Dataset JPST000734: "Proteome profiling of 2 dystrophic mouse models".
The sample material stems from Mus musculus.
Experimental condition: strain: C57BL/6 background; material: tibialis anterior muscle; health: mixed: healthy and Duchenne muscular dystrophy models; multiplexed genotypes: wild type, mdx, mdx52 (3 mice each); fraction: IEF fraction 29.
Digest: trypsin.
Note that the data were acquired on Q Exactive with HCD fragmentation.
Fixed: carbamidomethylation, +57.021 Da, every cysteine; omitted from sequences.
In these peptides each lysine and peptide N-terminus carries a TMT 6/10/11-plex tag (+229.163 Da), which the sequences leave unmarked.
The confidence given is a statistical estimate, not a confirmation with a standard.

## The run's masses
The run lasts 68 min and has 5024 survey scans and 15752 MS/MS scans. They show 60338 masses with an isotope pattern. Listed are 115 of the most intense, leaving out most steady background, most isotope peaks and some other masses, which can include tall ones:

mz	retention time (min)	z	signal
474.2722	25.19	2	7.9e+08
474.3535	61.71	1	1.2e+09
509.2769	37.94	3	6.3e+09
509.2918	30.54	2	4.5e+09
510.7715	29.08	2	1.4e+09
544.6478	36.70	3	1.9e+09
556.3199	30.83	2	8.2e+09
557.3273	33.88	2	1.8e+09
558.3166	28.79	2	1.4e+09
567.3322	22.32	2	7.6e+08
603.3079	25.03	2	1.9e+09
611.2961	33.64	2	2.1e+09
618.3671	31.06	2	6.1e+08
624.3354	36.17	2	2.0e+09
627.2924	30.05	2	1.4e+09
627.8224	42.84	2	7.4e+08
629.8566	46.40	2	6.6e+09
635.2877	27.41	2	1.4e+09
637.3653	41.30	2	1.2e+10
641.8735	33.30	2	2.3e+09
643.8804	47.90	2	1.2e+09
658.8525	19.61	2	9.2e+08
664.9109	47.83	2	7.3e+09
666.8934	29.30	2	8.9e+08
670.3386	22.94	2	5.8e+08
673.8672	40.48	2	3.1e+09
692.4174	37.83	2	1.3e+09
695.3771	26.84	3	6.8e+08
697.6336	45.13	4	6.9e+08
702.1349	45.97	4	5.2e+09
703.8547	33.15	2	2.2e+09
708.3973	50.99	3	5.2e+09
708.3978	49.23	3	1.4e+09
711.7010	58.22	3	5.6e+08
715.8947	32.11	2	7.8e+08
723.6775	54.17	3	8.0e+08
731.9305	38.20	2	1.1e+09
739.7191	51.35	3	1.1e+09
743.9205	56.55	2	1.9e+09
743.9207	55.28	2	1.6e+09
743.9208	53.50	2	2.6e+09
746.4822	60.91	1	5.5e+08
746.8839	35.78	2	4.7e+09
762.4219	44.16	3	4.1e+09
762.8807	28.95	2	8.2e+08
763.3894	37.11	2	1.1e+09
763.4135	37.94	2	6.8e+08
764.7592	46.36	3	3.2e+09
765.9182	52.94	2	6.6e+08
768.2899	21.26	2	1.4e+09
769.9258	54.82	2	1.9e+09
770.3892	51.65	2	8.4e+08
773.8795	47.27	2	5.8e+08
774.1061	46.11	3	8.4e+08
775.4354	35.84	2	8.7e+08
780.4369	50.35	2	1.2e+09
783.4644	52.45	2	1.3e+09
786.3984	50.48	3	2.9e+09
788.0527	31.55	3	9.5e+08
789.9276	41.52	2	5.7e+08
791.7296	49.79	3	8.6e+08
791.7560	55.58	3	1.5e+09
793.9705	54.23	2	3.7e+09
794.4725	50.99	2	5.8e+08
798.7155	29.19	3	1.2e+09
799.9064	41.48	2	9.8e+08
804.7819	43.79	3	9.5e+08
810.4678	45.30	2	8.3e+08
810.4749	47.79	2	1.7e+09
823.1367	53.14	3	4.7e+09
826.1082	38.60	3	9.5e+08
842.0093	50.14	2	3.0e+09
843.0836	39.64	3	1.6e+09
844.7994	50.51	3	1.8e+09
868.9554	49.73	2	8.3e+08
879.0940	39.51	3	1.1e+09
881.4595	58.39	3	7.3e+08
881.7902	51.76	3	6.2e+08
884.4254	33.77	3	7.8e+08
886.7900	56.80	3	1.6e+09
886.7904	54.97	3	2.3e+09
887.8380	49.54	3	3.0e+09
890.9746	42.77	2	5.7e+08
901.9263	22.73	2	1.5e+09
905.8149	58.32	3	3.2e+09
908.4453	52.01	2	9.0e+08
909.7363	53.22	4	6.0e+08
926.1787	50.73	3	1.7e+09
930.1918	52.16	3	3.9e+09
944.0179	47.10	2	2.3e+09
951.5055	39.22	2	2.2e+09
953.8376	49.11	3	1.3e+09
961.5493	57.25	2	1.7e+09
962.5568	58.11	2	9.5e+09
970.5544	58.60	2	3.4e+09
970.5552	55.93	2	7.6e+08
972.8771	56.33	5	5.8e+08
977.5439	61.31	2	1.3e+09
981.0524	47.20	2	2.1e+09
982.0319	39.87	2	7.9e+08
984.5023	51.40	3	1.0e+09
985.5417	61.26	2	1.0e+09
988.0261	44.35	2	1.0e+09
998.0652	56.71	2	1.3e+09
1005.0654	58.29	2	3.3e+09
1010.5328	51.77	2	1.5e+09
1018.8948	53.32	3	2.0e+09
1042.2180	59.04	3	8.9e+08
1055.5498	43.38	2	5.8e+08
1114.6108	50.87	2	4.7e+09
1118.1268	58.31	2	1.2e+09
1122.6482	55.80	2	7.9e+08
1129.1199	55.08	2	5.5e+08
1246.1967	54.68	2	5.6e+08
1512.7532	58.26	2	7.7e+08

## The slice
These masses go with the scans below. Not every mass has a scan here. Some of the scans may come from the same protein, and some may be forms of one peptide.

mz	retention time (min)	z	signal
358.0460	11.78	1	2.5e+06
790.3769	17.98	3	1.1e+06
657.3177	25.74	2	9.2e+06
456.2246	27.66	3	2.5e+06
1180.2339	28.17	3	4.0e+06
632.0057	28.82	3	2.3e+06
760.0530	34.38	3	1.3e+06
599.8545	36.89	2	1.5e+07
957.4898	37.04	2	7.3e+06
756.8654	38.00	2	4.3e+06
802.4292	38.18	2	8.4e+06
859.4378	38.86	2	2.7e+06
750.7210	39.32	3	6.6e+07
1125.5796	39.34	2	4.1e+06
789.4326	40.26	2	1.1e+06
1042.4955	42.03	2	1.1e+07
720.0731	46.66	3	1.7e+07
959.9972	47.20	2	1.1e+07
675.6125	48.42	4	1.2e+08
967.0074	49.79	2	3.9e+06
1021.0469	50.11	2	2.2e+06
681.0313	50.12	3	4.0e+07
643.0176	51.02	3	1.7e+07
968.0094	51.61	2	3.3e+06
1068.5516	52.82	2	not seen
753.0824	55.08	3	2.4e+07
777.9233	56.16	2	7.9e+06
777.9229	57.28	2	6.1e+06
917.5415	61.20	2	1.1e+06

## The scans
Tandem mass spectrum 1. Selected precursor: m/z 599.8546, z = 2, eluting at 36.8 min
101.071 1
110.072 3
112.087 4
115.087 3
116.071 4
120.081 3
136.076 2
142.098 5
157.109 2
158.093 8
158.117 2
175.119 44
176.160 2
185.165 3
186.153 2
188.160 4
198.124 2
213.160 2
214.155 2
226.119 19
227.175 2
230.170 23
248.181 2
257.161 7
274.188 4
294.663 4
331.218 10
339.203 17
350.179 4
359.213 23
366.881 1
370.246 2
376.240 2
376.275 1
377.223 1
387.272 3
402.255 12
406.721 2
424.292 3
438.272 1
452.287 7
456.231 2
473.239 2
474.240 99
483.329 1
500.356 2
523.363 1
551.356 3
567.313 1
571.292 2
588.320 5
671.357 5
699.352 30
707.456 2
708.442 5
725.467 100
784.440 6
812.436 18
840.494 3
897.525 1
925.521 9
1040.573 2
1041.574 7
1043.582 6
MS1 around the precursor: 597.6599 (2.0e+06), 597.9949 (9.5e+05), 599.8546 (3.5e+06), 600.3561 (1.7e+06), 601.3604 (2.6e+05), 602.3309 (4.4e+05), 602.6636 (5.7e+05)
Peptide call: EDPQLLVR
Estimated probability: 99%
Also possible: none
From: Acetylcholinesterase (Ache, P21836)
Fragment annotation: 175.12 y1, 274.19 y2, 387.27 y3, 500.36 y4, 725.47 y6, 840.49 y7, 359.21 b1, 474.24 b2, 571.29 b3, 699.35 b4, 812.44 b5, 925.52 b6, 157.11 y1-H2O, 158.09 y1-NH3, 257.16 y2-NH3, 370.25 y3-NH3, 483.33 y4-NH3, 708.44 y6-NH3, 456.23 b2-H2O, 331.22 a1, 671.36 a4, 784.44 a5, 897.53 a6, 185.17 int(LV-CO), 198.12 int(PQ-CO), 213.16 int(LV), 226.12 int(PQ), 227.18 int(LL), 339.20 int(PQL), 452.29 int(PQLL), 551.36 int(PQLLV), 101.07 Imm-Q, 112.09 Imm-R-NH3, 230.17 intact tag

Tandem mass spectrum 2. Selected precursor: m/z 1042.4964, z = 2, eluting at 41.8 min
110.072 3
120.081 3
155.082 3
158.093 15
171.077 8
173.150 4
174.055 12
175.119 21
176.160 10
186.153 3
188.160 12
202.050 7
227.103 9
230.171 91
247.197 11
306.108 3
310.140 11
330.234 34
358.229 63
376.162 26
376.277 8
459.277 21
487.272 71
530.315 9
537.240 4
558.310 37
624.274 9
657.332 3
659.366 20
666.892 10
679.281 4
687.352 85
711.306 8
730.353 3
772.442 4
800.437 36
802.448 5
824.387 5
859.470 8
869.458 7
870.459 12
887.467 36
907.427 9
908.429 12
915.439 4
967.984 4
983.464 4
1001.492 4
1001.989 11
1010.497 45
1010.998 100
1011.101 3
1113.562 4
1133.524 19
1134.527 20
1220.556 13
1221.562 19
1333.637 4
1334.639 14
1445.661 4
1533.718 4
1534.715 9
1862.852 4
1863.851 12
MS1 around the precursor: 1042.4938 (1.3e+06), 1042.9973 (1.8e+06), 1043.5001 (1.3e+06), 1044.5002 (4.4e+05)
Peptide call: QEAELSPEM[+15.9949]ISSGSW[+31.9898]R
Estimated probability: 90%
Also possible: none
From: Phenylalanine--tRNA ligase alpha subunit (Farsa, Q8C0C7)
Fragment annotation: 175.12 y1, 537.24 y4, 624.27 y5, 711.31 y6, 824.39 y7, 358.23 b1, 487.27 b2, 558.31 b3, 687.35 b4, 800.44 b5, 887.47 b6, 1113.56 b8, 158.09 y1-NH3, 376.16 y2-NH3, 907.43 y8-CH4SO, 1133.52 y10-CH4SO, 1220.56 y11-CH4SO, 1333.64 y12-CH4SO, 1533.72 y14-CH4SO, 869.46 b6-H2O, 330.23 a1, 459.28 a2, 530.32 a3, 772.44 a5, 859.47 a6, 1010.50 precursor-CH4SO 2+, 227.10 int(PE), 306.11 int(SW[+31.9898]), 230.17 intact tag, 1011.00 precursor-CH4SO 2+ iso1, 1134.53 y10-CH4SO iso1, 1221.56 y11-CH4SO iso1

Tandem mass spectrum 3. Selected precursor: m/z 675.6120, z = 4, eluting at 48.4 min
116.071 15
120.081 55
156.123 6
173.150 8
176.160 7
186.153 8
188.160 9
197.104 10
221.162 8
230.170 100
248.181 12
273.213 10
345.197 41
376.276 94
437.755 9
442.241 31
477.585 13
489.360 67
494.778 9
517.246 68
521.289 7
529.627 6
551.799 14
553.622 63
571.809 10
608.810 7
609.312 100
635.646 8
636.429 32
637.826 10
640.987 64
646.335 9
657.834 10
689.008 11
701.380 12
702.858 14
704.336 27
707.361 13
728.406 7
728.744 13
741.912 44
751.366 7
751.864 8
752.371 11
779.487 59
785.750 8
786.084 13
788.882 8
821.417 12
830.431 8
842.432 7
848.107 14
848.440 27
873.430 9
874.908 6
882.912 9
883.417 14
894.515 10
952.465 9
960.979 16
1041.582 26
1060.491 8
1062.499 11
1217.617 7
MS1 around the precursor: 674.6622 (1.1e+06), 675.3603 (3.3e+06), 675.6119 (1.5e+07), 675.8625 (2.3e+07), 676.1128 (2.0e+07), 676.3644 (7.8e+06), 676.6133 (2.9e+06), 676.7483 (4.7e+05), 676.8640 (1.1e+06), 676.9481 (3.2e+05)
Peptide call: DGDKNNDGRIDFDE[+14.0157]FLK
Estimated probability: 90%
Also possible: none
From: Troponin C, skeletal muscle (Tnnc2, P20801)
Fragment annotation: 376.28 y1, 489.36 y2, 636.43 y3, 779.49 y4, 894.52 y5, 1041.58 y6, 741.91 y10 2+, 728.41 y14 3+, 785.75 y16 3+, 345.20 b1, 517.25 b3, 437.76 b4 2+, 494.78 b5 2+, 551.80 b6 2+, 1217.62 b7, 609.31 b7 2+, 637.83 b8 2+, 477.59 b9 3+, 553.62 b11 3+, 960.98 b13 2+, 640.99 b13 3+, 707.36 b9-NH3 2+, 821.42 b11-NH3 2+, 952.47 b13-NH3 2+, 442.24 int(DGRI), 701.38 int(DKNN), 120.08 Imm-F, 230.17 intact tag, 728.74 y14 3+ iso1, 786.08 y16 3+ iso1

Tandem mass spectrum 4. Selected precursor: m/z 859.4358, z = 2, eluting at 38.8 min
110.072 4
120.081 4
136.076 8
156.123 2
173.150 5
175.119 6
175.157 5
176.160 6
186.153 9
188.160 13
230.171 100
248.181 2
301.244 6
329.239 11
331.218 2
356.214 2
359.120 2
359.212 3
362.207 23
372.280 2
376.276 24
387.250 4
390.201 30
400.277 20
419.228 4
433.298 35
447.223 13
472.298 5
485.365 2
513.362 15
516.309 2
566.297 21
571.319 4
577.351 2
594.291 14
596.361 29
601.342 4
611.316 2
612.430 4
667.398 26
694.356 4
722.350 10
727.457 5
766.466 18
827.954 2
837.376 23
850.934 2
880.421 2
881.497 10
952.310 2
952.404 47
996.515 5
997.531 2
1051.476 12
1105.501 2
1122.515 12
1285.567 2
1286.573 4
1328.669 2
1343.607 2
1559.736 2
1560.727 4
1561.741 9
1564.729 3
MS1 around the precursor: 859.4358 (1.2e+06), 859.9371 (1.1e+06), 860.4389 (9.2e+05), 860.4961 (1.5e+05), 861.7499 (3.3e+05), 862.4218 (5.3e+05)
Peptide call: CGFQDDVAYGK
Estimated probability: 99%
Also possible: none
From: Unconventional myosin-Id (Myo1d, Q5SYD0)
Fragment annotation: 376.28 y1, 433.30 y2, 596.36 y3, 667.40 y4, 766.47 y5, 881.50 y6, 996.52 y7, 1328.67 y10, 390.20 b1, 447.22 b2, 594.29 b3, 722.35 b4, 837.38 b5, 952.40 b6, 1051.48 b7, 1122.52 b8, 1285.57 b9, 362.21 a1, 419.23 a2, 566.30 a3, 694.36 a4, 359.12 int(QDD), 120.08 Imm-F, 136.08 Imm-Y, 230.17 intact tag

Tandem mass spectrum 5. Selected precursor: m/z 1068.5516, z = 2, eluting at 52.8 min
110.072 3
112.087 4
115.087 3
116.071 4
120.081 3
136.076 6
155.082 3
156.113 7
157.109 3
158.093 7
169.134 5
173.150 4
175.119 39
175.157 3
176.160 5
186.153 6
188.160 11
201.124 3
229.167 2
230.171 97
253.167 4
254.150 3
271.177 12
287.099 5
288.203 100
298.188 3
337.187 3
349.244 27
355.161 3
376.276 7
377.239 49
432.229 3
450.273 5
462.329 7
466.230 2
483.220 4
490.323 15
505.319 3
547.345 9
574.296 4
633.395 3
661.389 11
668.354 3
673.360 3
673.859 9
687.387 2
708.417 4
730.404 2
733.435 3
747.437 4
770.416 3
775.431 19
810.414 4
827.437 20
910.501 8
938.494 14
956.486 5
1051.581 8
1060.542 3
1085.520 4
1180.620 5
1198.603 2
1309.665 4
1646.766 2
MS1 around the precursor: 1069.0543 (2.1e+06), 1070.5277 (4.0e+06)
Peptide call: FLGNNYLEEGPVGNDIR
Estimated probability: 99%
Also possible: none
From: AMP deaminase 1 (Ampd1, Q3V1D3)
Fragment annotation: 175.12 y1, 288.20 y2, 574.30 y5, 673.36 y6, 770.42 y7, 827.44 y8, 956.49 y9, 1085.52 y10, 1198.60 y11, 1646.77 y15, 377.24 b1, 490.32 b2, 547.35 b3, 661.39 b4, 775.43 b5, 938.49 b6, 1051.58 b7, 1180.62 b8, 1309.67 b9, 157.11 y1-H2O, 158.09 y1-NH3, 271.18 y2-NH3, 810.41 y8-NH3, 349.24 a1, 462.33 a2, 633.40 a4, 747.44 a5, 910.50 a6, 155.08 int(GP), 254.15 int(GPV), 287.10 int(GND), 483.22 int(PVGND), 112.09 Imm-R-NH3, 120.08 Imm-F, 136.08 Imm-Y, 230.17 intact tag

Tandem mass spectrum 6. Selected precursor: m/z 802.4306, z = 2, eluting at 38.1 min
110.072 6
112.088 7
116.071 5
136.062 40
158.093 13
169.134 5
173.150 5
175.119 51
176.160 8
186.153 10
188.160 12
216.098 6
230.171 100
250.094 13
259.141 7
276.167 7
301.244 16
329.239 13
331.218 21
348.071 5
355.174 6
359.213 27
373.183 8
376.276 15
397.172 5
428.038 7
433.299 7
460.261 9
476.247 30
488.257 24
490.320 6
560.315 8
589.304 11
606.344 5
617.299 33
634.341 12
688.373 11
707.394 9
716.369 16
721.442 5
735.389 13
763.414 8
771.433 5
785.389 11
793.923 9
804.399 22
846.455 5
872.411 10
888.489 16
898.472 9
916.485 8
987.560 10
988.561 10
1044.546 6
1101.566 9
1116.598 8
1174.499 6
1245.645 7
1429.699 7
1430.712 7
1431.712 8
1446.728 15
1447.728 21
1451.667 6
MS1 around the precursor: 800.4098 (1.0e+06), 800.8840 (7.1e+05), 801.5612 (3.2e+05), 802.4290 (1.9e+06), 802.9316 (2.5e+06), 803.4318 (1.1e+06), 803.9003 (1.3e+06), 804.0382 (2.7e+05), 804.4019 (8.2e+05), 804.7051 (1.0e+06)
Peptide call: EEEVSLQGINTR
Estimated probability: 99%
Also possible: none
From: Actin-binding protein WASF2 (Wasf2, Q8BH43)
Fragment annotation: 175.12 y1, 276.17 y2, 560.32 y5, 688.37 y6, 888.49 y8, 987.56 y9, 1116.60 y10, 1245.65 y11, 359.21 b1, 488.26 b2, 617.30 b3, 716.37 b4, 916.49 b6, 1044.55 b7, 1101.57 b8, 158.09 y1-NH3, 259.14 y2-NH3, 373.18 y3-NH3, 785.39 b5-H2O, 898.47 b6-H2O, 331.22 a1, 460.26 a2, 589.30 a3, 793.92 precursor-NH3 2+, 216.10 int(NT), 112.09 Imm-R-NH3, 230.17 intact tag, 988.56 y9 iso1

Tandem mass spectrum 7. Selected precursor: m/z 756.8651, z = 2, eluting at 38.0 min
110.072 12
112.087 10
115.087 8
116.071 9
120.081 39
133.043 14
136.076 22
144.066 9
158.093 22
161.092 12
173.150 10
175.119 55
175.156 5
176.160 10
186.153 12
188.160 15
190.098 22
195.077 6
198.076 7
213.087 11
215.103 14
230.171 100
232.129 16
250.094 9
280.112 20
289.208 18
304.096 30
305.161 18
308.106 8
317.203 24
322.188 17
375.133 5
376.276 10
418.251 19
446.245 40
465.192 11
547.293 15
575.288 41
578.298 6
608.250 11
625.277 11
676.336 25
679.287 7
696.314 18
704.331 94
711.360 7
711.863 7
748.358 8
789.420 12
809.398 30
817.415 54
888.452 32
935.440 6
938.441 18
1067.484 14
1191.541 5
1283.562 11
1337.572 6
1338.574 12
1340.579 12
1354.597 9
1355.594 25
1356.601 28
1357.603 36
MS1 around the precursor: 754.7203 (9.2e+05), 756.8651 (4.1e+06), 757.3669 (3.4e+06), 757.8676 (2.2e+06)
Peptide call: SEEELAE[+14.0157]CFR
Estimated probability: 90%
Also possible: none
From: Troponin C, skeletal muscle (Tnnc2, P20801)
Fragment annotation: 175.12 y1, 322.19 y2, 625.28 y4, 696.31 y5, 809.40 y6, 938.44 y7, 1067.48 y8, 317.20 b1, 446.25 b2, 575.29 b3, 704.33 b4, 817.42 b5, 888.45 b6, 1191.54 b8, 158.09 y1-NH3, 305.16 y2-NH3, 465.19 y3-NH3, 608.25 y4-NH3, 679.29 y5-NH3, 289.21 a1, 418.25 a2, 547.29 a3, 676.34 a4, 789.42 a5, 748.36 precursor-NH3 2+, 215.10 int(AE[+14.0157]), 280.11 int(CF-CO), 304.10 int(E[+14.0157]C), 308.11 int(CF), 375.13 int(AE[+14.0157]C), 112.09 Imm-R-NH3, 120.08 Imm-F, 133.04 Imm-C(cam), 230.17 intact tag

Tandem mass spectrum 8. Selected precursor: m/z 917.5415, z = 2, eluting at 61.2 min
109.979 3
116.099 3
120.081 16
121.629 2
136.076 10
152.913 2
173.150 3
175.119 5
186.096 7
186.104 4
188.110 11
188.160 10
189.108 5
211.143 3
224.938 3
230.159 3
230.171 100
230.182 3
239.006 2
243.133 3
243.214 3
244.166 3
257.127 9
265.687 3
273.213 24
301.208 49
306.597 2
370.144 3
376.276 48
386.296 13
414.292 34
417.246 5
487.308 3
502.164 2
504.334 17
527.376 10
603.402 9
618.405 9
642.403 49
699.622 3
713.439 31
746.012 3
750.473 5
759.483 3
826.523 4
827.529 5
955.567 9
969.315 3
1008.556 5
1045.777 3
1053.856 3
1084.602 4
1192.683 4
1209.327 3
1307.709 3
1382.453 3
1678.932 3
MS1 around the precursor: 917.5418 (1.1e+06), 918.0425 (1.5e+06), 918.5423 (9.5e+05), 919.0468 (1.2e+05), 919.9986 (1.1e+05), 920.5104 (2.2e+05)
Peptide call: AIIDAIEEFVQK
Estimated probability: 99%
Also possible: none
From: Protein mono-ADP-ribosyltransferase PARP14 (Parp14, Q2EMV9)
Fragment annotation: 376.28 y1, 504.33 y2, 603.40 y3, 750.47 y4, 1008.56 y6, 1192.68 y8, 1307.71 y9, 301.21 b1, 414.29 b2, 527.38 b3, 642.40 b4, 713.44 b5, 826.52 b6, 955.57 b7, 1084.60 b8, 487.31 y2-NH3, 273.21 a1, 386.30 a2, 243.13 int(IE), 120.08 Imm-F, 230.17 intact tag

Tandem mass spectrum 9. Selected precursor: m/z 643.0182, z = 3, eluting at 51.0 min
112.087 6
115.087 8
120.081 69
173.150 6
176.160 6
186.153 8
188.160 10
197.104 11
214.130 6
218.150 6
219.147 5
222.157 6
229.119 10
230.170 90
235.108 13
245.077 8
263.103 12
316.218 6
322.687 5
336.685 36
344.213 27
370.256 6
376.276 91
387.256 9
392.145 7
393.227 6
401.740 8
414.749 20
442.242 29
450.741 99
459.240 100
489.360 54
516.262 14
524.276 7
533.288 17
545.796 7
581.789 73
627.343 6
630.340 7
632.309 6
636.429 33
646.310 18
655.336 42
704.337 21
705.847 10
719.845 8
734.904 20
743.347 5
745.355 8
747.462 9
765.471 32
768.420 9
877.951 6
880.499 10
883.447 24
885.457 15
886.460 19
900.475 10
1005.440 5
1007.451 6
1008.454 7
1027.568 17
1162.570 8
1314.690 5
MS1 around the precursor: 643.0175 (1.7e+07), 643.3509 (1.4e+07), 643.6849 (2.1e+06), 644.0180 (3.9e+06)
Relative to scan 3, this peptide measures about 772.39 Da lighter. Recurring here: that scan's y1, y2 and y3.
Peptide call: NDGRIDFDEFLK
Estimated probability: 99%
Also possible: none
From: Troponin C, skeletal muscle (Tnnc2, P20801)
Fragment annotation: 376.28 y1, 489.36 y2, 636.43 y3, 765.47 y4, 880.50 y5, 1027.57 y6, 734.90 y10 2+, 344.21 b1, 459.24 b2, 516.26 b3, 336.69 b4 2+, 393.23 b5 2+, 900.48 b6, 450.74 b6 2+, 524.28 b7 2+, 1162.57 b8, 581.79 b8 2+, 646.31 b9 2+, 719.85 b10 2+, 747.46 y4-H2O, 655.34 b4-NH3, 768.42 b5-NH3, 883.45 b6-NH3, 316.22 a1, 214.13 int(GR), 229.12 int(ID), 235.11 int(DF-CO), 245.08 int(DE), 263.10 int(DF), 392.15 int(FDE), 442.24 int(DGRI), 112.09 Imm-R-NH3, 120.08 Imm-F, 230.17 intact tag

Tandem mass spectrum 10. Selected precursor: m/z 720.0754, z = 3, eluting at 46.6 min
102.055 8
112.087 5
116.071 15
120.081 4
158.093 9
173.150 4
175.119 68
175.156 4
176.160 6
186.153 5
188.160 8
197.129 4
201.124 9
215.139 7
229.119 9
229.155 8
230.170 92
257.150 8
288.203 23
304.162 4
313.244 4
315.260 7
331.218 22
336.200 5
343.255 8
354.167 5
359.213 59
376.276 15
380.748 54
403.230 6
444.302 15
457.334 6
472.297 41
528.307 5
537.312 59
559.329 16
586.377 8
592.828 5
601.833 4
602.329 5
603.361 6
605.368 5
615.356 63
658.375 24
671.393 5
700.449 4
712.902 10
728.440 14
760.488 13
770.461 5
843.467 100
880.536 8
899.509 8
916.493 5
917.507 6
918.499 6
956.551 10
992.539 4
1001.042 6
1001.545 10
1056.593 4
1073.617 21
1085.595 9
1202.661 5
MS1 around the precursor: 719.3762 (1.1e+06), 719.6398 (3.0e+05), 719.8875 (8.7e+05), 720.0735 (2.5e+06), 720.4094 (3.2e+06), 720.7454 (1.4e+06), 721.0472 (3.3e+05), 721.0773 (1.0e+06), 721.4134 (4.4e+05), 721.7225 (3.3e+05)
Peptide call: EIE[+14.0157]IDIEPTDKVER
Estimated probability: 90%
Also possible: none
From: Ubiquitin-like protein NEDD8 (Nedd8, P29595)
Fragment annotation: 175.12 y1, 304.16 y2, 403.23 y3, 760.49 y4, 380.75 y4 2+, 1073.62 y7, 537.31 y7 2+, 1202.66 y8, 601.83 y8 2+, 658.38 y9 2+, 359.21 b1, 472.30 b2, 615.36 b3, 728.44 b4, 843.47 b5, 956.55 b6, 1085.60 b7, 158.09 y1-NH3, 1056.59 y7-NH3, 528.31 y7-H2O 2+, 592.83 y8-H2O 2+, 331.22 a1, 444.30 a2, 700.45 a4, 201.12 int(ID-CO), 229.12 int(ID), 229.16 int(IE[+14.0157]-CO), 257.15 int(IE[+14.0157]), 457.33 int(KV), 586.38 int(KVE), 671.39 int(PTDK), 770.46 int(PTDKV), 899.51 int(PTDKVE), 102.06 Imm-E, 112.09 Imm-R-NH3, 230.17 intact tag, 602.33 y8 2+ iso1

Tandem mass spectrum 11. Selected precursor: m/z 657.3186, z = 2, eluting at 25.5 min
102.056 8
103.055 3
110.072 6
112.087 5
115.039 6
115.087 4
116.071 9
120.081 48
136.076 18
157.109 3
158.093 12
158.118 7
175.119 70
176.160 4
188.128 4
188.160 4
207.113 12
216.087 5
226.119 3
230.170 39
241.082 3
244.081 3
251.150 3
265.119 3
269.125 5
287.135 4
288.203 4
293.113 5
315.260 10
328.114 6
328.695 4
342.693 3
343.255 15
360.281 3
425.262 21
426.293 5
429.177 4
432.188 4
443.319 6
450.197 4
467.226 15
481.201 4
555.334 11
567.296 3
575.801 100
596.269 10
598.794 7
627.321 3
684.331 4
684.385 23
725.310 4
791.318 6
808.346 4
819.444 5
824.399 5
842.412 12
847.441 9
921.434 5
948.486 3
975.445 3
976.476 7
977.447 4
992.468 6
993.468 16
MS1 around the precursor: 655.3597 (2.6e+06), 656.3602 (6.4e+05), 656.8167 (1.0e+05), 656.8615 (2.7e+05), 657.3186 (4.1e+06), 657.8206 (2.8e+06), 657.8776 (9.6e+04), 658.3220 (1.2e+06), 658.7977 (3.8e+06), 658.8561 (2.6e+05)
Peptide call: unassigned

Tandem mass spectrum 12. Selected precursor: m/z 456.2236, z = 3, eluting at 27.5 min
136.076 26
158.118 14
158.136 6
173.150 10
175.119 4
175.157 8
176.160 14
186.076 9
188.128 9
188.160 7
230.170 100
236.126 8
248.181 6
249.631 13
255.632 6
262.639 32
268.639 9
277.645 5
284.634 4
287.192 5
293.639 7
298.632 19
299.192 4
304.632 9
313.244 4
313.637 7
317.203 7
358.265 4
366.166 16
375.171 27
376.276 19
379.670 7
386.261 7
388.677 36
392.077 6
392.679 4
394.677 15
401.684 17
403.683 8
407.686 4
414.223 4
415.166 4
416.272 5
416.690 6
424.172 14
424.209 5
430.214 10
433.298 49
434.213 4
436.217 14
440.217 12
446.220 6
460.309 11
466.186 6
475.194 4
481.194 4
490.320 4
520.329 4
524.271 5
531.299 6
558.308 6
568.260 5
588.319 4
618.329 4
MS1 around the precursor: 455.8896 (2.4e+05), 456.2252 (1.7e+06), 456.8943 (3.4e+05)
Peptide call: SVSDYDGK, carrying a calcium ion in place of two protons (+37.947 Da) at an undetermined site
Estimated probability: 90%
Also possible: none
From: Protein disulfide-isomerase (P4hb, P09103)
Fragment annotation: 376.28 y1, 433.30 y2, 293.64 y3 2+, 375.17 y4 2+, 317.20 b1, 416.27 b2, 618.33 b4, 358.27 y1-H2O, 568.26 y3-H2O, 284.63 y3-H2O 2+, 366.17 y4-H2O 2+, 424.17 y5-NH3 2+, 136.08 Imm-Y, 230.17 intact tag

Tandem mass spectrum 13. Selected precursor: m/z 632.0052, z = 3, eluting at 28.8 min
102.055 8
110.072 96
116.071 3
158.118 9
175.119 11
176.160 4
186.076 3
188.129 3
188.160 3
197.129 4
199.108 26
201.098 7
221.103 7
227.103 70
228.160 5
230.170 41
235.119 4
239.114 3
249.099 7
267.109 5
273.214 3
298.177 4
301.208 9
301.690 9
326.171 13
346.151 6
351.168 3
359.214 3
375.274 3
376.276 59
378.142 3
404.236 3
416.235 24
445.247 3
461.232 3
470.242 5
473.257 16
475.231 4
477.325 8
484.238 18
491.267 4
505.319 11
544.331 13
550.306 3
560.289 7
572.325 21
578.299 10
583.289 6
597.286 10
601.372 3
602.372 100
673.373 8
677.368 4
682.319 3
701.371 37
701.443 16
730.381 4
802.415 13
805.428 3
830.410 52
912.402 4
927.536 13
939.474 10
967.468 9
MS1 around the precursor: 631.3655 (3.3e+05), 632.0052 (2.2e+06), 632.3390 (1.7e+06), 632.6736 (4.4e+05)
Peptide call: ADGVEEHPEVPEK
Estimated probability: 99%
Also possible: none
From: TELO2-interacting protein 2 (Tti2, Q8BGV4)
Fragment annotation: 376.28 y1, 505.32 y2, 602.37 y3, 301.69 y3 2+, 701.44 y4, 927.54 y6, 301.21 b1, 416.24 b2, 473.26 b3, 572.33 b4, 701.37 b5, 830.41 b6, 967.47 b7, 484.24 b7 2+, 597.29 b9 2+, 475.23 b7-H2O 2+, 273.21 a1, 544.33 a4, 673.37 a5, 802.42 a6, 939.47 a7, 197.13 int(VP), 199.11 int(PE-CO), 227.10 int(PE), 235.12 int(HP), 239.11 int(EH-CO), 249.10 int(EH-H2O), 267.11 int(EH), 326.17 int(PEV), 102.06 Imm-E, 110.07 Imm-H, 230.17 intact tag

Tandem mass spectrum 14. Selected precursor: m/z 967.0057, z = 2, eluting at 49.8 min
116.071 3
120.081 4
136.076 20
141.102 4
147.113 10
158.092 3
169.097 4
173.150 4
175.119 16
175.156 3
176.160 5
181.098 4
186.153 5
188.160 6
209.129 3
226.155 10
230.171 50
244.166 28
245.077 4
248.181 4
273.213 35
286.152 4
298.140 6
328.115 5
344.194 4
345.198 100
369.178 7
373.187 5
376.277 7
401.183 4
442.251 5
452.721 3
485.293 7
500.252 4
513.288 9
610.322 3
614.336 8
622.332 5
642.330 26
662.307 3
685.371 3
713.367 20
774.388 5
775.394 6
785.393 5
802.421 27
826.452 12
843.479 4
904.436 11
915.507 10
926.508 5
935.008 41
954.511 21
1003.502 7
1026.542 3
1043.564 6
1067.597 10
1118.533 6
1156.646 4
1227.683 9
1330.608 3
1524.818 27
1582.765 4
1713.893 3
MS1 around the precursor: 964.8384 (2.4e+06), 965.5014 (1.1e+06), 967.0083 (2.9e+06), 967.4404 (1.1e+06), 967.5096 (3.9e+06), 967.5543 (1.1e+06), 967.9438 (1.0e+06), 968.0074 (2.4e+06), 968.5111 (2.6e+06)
Peptide call: DPAEALQLPM[+15.9949]GYVQR
Estimated probability: 99%
Also possible: none
From: Phenylalanine--tRNA ligase alpha subunit (Farsa, Q8C0C7)
Fragment annotation: 175.12 y1, 622.33 y5, 345.20 b1, 442.25 b2, 513.29 b3, 642.33 b4, 713.37 b5, 826.45 b6, 954.51 b7, 1067.60 b8, 158.09 y1-NH3, 286.15 y2-NH3, 802.42 y7-CH4SO, 915.51 y8-CH4SO, 1043.56 y9-CH4SO, 1156.65 y10-CH4SO, 1227.68 y11-CH4SO, 1524.82 y14-CH4SO, 485.29 a3, 614.34 a4, 685.37 a5, 935.01 precursor-CH4SO 2+, 298.14 int(PAE), 369.18 int(PAEA), 610.32 int(PAEALQ), 136.08 Imm-Y, 230.17 intact tag

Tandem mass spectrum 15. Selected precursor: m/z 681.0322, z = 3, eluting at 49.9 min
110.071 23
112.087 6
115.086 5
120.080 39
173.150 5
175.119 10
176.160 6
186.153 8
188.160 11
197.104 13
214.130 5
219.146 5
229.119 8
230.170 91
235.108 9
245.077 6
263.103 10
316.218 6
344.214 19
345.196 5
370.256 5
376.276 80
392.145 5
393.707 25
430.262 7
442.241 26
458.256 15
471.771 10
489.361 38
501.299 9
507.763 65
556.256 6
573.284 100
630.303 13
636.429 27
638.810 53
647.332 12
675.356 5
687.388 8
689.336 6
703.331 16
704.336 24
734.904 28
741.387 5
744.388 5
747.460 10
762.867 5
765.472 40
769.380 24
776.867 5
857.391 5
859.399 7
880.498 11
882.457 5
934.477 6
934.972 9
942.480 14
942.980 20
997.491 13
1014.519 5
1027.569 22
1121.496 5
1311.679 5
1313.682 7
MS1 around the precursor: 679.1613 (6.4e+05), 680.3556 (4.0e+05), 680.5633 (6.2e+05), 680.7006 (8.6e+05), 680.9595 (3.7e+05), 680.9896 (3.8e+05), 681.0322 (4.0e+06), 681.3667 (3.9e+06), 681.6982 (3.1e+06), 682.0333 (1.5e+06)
Against scan 9, the neutral mass is about 114.04 Da heavier. The peaks in common include scan 9's b1, y1, y2, y3, y4, y5, y6 and y10 2+. Shifted by that mass, divided by the ion's charge: that scan's b2 to 573.28 (b3 here), b3 to 630.30 (b4 here), b4 2+ to 393.71 (b5 2+ here), b6 to 1014.52 (b7 here), b6 2+ to 507.76 (b7 2+ here).
Peptide call: NNDGRIDFDEFLK
Estimated probability: 99%
Also possible: none
From: Troponin C, skeletal muscle (Tnnc2, P20801)
Fragment annotation: 376.28 y1, 489.36 y2, 636.43 y3, 765.47 y4, 880.50 y5, 1027.57 y6, 734.90 y10 2+, 344.21 b1, 458.26 b2, 573.28 b3, 630.30 b4, 393.71 b5 2+, 1014.52 b7, 507.76 b7 2+, 638.81 b9 2+, 703.33 b10 2+, 776.87 b11 2+, 747.46 y4-H2O, 556.26 b3-NH3, 769.38 b5-NH3, 882.46 b6-NH3, 997.49 b7-NH3, 316.22 a1, 430.26 a2, 675.36 precursor-NH3 3+, 214.13 int(GR), 229.12 int(ID), 235.11 int(DF-CO), 245.08 int(DE), 263.10 int(DF), 392.15 int(FDE), 442.24 int(DGRI), 112.09 Imm-R-NH3, 120.08 Imm-F, 230.17 intact tag

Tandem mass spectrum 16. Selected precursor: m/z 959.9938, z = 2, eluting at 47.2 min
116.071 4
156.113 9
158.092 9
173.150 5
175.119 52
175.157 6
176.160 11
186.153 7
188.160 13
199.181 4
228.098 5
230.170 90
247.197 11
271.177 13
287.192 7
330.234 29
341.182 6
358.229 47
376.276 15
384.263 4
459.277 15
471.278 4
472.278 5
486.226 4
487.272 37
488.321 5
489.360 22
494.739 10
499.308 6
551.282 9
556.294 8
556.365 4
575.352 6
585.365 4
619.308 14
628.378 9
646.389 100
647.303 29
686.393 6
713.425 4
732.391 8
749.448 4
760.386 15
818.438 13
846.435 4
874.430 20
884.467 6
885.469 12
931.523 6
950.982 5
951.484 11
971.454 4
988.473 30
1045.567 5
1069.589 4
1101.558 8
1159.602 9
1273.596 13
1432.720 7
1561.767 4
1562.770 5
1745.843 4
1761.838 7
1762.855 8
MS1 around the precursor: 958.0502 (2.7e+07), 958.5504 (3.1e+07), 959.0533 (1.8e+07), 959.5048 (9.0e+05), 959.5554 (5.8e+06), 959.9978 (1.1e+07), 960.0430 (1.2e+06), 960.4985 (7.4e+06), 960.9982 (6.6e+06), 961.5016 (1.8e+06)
Peptide call: QECLNNIGDASSLIR
Estimated probability: 99%
Also possible: none
From: Transportin-2 (Tnpo2, Q99LG2)
Fragment annotation: 175.12 y1, 488.32 y4, 575.35 y5, 646.39 y6, 818.44 y8, 931.52 y9, 1045.57 y10, 1159.60 y11, 1432.72 y13, 1561.77 y14, 358.23 b1, 487.27 b2, 647.30 b3, 760.39 b4, 874.43 b5, 988.47 b6, 1101.56 b7, 1273.60 b9, 158.09 y1-NH3, 271.18 y2-NH3, 384.26 y3-NH3, 628.38 y6-H2O, 971.45 b6-NH3, 330.23 a1, 459.28 a2, 619.31 a3, 732.39 a4, 846.44 a5, 951.48 precursor-NH3 2+, 230.17 intact tag, 1562.77 y14 iso1

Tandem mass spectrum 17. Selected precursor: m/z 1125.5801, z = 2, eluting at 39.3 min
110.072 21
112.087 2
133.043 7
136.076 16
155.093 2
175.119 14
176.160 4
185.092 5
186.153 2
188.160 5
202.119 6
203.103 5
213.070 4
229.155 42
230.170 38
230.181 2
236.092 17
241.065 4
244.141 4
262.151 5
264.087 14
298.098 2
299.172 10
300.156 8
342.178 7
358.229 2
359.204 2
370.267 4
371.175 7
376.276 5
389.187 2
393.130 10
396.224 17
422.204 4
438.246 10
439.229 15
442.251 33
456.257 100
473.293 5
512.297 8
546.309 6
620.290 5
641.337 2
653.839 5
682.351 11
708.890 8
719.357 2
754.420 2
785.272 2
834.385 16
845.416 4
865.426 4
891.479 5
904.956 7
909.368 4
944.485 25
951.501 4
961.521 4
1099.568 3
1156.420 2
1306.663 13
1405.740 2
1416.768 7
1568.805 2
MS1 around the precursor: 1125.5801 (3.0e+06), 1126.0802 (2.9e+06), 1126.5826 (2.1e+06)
Peptide call: PDSW[+3.9949]DKDVYPEPPSR
Estimated probability: 90%
Also possible: none
From: NADH dehydrogenase [ubiquinone] 1 beta subcomplex subunit 10 (Ndufb10, Q9DCS9)
Fragment annotation: 175.12 y1, 262.15 y2, 359.20 y3, 456.26 y4, 682.35 y6, 845.42 y7, 944.49 y8, 1416.77 y10, 708.89 y10 2+, 904.96 y13 2+, 442.25 b2, 719.36 b4, 834.39 b5, 1306.66 b7, 653.84 b7 2+, 1405.74 b8, 1568.81 b9, 244.14 y2-H2O, 342.18 y3-NH3, 438.25 y4-H2O, 439.23 y4-NH3, 185.09 int(PS), 473.29 int(DK), 112.09 Imm-R-NH3, 136.08 Imm-Y, 230.17 intact tag

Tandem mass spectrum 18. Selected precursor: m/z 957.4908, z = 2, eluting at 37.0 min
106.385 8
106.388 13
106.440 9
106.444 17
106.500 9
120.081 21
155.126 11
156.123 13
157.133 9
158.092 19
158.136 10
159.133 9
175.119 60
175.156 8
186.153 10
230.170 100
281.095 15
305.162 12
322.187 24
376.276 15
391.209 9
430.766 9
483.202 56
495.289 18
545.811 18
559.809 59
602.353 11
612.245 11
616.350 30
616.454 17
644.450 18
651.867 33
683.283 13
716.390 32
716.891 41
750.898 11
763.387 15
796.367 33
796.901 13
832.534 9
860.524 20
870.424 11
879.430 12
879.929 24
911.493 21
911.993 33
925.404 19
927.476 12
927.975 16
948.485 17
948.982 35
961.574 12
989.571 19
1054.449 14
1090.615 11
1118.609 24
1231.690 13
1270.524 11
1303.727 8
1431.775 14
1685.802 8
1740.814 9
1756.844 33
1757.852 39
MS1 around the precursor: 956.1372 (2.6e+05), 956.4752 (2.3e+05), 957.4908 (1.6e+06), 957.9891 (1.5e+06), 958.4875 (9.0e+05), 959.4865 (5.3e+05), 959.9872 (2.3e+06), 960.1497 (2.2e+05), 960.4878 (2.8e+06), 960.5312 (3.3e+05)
Peptide call: not identified

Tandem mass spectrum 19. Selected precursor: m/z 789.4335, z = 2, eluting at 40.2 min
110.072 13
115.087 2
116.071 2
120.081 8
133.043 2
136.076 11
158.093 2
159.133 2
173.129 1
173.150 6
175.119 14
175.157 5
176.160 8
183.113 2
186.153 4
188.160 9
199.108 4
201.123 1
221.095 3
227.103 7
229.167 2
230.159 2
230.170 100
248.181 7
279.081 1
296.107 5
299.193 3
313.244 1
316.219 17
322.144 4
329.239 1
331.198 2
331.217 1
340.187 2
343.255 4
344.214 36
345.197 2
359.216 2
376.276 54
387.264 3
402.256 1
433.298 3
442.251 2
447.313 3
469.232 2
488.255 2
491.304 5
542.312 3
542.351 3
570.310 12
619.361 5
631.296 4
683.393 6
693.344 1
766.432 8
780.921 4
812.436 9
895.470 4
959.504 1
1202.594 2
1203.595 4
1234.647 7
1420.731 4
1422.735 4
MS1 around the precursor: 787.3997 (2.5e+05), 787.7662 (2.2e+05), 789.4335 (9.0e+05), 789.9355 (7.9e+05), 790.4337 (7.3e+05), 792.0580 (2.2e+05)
Peptide call: NPELEFQDK
Estimated probability: 99%
Also possible: none
From: Phosphorylase b kinase regulatory subunit beta (Phkb, Q7TSH2)
Fragment annotation: 376.28 y1, 491.30 y2, 619.36 y3, 766.43 y4, 895.47 y5, 1234.65 y8, 344.21 b1, 570.31 b3, 683.39 b4, 812.44 b5, 959.50 b6, 1202.59 b8, 316.22 a1, 542.31 a3, 780.92 precursor-NH3 2+, 340.19 int(PEL), 469.23 int(PELE), 120.08 Imm-F, 230.17 intact tag

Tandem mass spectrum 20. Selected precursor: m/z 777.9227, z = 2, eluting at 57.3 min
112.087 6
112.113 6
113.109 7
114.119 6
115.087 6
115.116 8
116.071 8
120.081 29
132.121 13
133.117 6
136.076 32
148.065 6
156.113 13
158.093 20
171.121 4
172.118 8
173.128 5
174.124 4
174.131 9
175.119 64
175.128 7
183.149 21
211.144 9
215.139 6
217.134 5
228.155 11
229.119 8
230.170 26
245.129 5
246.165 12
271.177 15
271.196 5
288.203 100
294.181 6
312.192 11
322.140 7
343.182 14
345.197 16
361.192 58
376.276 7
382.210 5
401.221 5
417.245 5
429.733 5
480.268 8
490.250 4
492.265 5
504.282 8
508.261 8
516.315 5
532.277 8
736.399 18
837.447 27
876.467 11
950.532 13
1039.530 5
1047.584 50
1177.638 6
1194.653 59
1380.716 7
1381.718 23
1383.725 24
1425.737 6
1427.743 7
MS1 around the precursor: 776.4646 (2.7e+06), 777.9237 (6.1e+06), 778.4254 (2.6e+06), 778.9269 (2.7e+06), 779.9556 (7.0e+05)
Peptide call: no reliable match

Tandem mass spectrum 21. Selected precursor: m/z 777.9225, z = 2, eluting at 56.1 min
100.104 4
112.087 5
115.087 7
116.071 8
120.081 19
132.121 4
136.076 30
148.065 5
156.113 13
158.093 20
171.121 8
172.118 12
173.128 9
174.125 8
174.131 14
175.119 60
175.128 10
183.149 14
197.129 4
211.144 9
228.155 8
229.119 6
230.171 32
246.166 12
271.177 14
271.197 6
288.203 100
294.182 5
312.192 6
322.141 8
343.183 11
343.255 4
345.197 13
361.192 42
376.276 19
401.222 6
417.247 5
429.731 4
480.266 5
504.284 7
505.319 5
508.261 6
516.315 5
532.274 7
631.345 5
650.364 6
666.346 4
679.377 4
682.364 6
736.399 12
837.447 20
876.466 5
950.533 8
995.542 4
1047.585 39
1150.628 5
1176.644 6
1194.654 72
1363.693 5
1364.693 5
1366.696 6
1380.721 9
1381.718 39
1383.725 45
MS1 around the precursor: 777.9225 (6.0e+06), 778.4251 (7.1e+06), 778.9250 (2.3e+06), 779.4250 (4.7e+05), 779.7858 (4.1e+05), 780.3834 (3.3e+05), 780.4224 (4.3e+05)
Peptide call: no peptide assigned

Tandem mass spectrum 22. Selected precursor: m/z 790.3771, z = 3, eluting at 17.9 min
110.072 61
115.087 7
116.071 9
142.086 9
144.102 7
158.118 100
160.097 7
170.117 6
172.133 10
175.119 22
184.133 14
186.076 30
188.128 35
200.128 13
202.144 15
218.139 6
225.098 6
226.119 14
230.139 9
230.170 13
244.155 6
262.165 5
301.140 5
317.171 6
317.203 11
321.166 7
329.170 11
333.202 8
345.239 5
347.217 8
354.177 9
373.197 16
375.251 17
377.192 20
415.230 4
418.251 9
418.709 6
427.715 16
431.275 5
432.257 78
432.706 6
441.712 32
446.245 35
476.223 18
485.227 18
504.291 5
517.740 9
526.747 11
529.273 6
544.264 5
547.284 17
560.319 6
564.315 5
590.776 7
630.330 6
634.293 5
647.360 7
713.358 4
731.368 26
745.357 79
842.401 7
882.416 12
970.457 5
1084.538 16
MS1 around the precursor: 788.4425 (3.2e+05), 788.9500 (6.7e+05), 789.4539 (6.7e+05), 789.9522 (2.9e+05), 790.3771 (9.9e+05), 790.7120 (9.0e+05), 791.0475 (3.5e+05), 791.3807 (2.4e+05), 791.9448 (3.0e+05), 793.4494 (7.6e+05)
Peptide call: SEPSDHSTQSPQQPSN[+0.9840]GSLR
Estimated probability: 99%
Also possible: none
From: Tight junction protein 1 (Tjp1, P39447)
Fragment annotation: 175.12 y1, 432.26 y4, 547.28 y5, 731.37 y7, 1084.54 y10, 317.20 b1, 446.25 b2, 630.33 b4, 745.36 b5, 882.42 b6, 441.71 b6 2+, 485.23 b7 2+, 415.23 y4-NH3, 529.27 y5-H2O, 713.36 y7-H2O, 842.40 y8-NH3, 970.46 y9-NH3, 432.71 b6-H2O 2+, 476.22 b7-H2O 2+, 526.75 b8-H2O 2+, 590.78 b9-H2O 2+, 634.29 b10-H2O 2+, 418.25 a2, 225.10 int(HS), 226.12 int(PQ), 354.18 int(PQQ), 110.07 Imm-H, 230.17 intact tag

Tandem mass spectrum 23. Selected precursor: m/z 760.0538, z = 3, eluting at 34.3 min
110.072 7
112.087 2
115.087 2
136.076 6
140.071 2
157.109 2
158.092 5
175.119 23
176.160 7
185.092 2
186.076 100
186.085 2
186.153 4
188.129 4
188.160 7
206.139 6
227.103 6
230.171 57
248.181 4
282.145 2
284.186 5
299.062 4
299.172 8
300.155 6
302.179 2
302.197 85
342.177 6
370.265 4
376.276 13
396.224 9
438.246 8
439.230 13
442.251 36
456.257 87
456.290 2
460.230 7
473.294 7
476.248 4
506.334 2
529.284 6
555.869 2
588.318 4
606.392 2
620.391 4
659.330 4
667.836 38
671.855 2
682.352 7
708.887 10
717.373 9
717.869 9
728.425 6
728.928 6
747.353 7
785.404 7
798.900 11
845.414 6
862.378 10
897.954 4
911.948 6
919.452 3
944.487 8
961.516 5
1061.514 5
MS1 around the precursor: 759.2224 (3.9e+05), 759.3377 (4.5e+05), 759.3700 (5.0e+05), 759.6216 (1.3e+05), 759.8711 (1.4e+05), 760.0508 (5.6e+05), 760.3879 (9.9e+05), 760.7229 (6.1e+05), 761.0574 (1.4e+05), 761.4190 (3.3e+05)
Compared with scan 17, the neutral mass is about 27.99 Da heavier. Recurring here: that scan's b2, y1, y4, y6, y7, y8 and y10 2+. Moved by the same mass, divided by the ion's charge: that scan's b4 to 747.35, b5 to 862.38, b7 2+ to 667.84.
Peptide call: PDSW[+31.9898]DKDVYPEPPSR
Estimated probability: 90%
Also possible: none
From: NADH dehydrogenase [ubiquinone] 1 beta subcomplex subunit 10 (Ndufb10, Q9DCS9)
Fragment annotation: 175.12 y1, 456.26 y4, 682.35 y6, 845.41 y7, 944.49 y8, 708.89 y10 2+, 442.25 b2, 529.28 b3, 747.35 b4, 862.38 b5, 667.84 b7 2+, 717.37 b8 2+, 798.90 b9 2+, 911.95 b11 2+, 157.11 y1-H2O, 158.09 y1-NH3, 342.18 y3-NH3, 438.25 y4-H2O, 439.23 y4-NH3, 659.33 b7-NH3 2+, 185.09 int(PS), 227.10 int(PE), 282.15 int(PPS), 473.29 int(DK), 588.32 int(DKD), 112.09 Imm-R-NH3, 136.08 Imm-Y, 230.17 intact tag, 717.87 b8 2+ iso1

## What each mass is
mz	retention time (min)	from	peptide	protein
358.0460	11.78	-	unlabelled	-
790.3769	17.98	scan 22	SEPSDHSTQSPQQPSN[+0.9840]GSLR	Tjp1
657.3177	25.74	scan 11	unlabelled	-
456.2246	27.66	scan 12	SVSDYDGK + a calcium ion in place of two protons (+37.947 Da) (site open)	P4hb
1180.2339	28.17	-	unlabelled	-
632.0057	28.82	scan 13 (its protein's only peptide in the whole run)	ADGVEEHPEVPEK	Tti2 (rests on one peptide)
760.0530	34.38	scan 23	PDSW[+31.9898]DKDVYPEPPSR	Ndufb10
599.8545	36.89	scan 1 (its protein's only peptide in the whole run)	EDPQLLVR	Ache (rests on one peptide)
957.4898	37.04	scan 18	unlabelled	-
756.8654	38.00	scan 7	SEEELAE[+14.0157]CFR	Tnnc2
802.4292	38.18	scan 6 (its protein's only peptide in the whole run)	EEEVSLQGINTR	Wasf2 (rests on one peptide)
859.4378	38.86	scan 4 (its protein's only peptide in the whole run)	CGFQDDVAYGK	Myo1d (rests on one peptide)
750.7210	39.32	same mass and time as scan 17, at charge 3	PDSW[+3.9949]DKDVYPEPPSR	Ndufb10
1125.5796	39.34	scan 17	PDSW[+3.9949]DKDVYPEPPSR	Ndufb10
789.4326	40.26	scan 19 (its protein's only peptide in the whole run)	NPELEFQDK	Phkb (rests on one peptide)
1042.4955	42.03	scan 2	QEAELSPEM[+15.9949]ISSGSW[+31.9898]R	Farsa
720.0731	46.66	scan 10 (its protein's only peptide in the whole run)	EIE[+14.0157]IDIEPTDKVER	Nedd8 (rests on one peptide)
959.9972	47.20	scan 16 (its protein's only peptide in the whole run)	QECLNNIGDASSLIR	Tnpo2 (rests on one peptide)
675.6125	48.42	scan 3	DGDKNNDGRIDFDE[+14.0157]FLK	Tnnc2
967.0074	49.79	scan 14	DPAEALQLPM[+15.9949]GYVQR	Farsa
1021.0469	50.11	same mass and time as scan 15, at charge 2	NNDGRIDFDEFLK	Tnnc2
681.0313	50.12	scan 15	NNDGRIDFDEFLK	Tnnc2
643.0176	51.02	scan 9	NDGRIDFDEFLK	Tnnc2
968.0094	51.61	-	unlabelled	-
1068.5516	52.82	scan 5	FLGNNYLEEGPVGNDIR	Ampd1
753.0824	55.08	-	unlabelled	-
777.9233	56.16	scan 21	unlabelled	-
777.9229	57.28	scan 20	unlabelled	-
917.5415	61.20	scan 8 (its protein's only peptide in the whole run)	AIIDAIEEFVQK	Parp14 (rests on one peptide)

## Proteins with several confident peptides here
- Scans 2 and 14: 2 peptides of Phenylalanine--tRNA ligase alpha subunit (Farsa, Q8C0C7). These scans cover residues 188-203 and 281-295 of its 508 residues.
- Scans 3, 7, 9 and 15: 4 peptides of Troponin C, skeletal muscle (Tnnc2, P20801). These scans cover residues 92-101 and 138-154 of its 160 residues.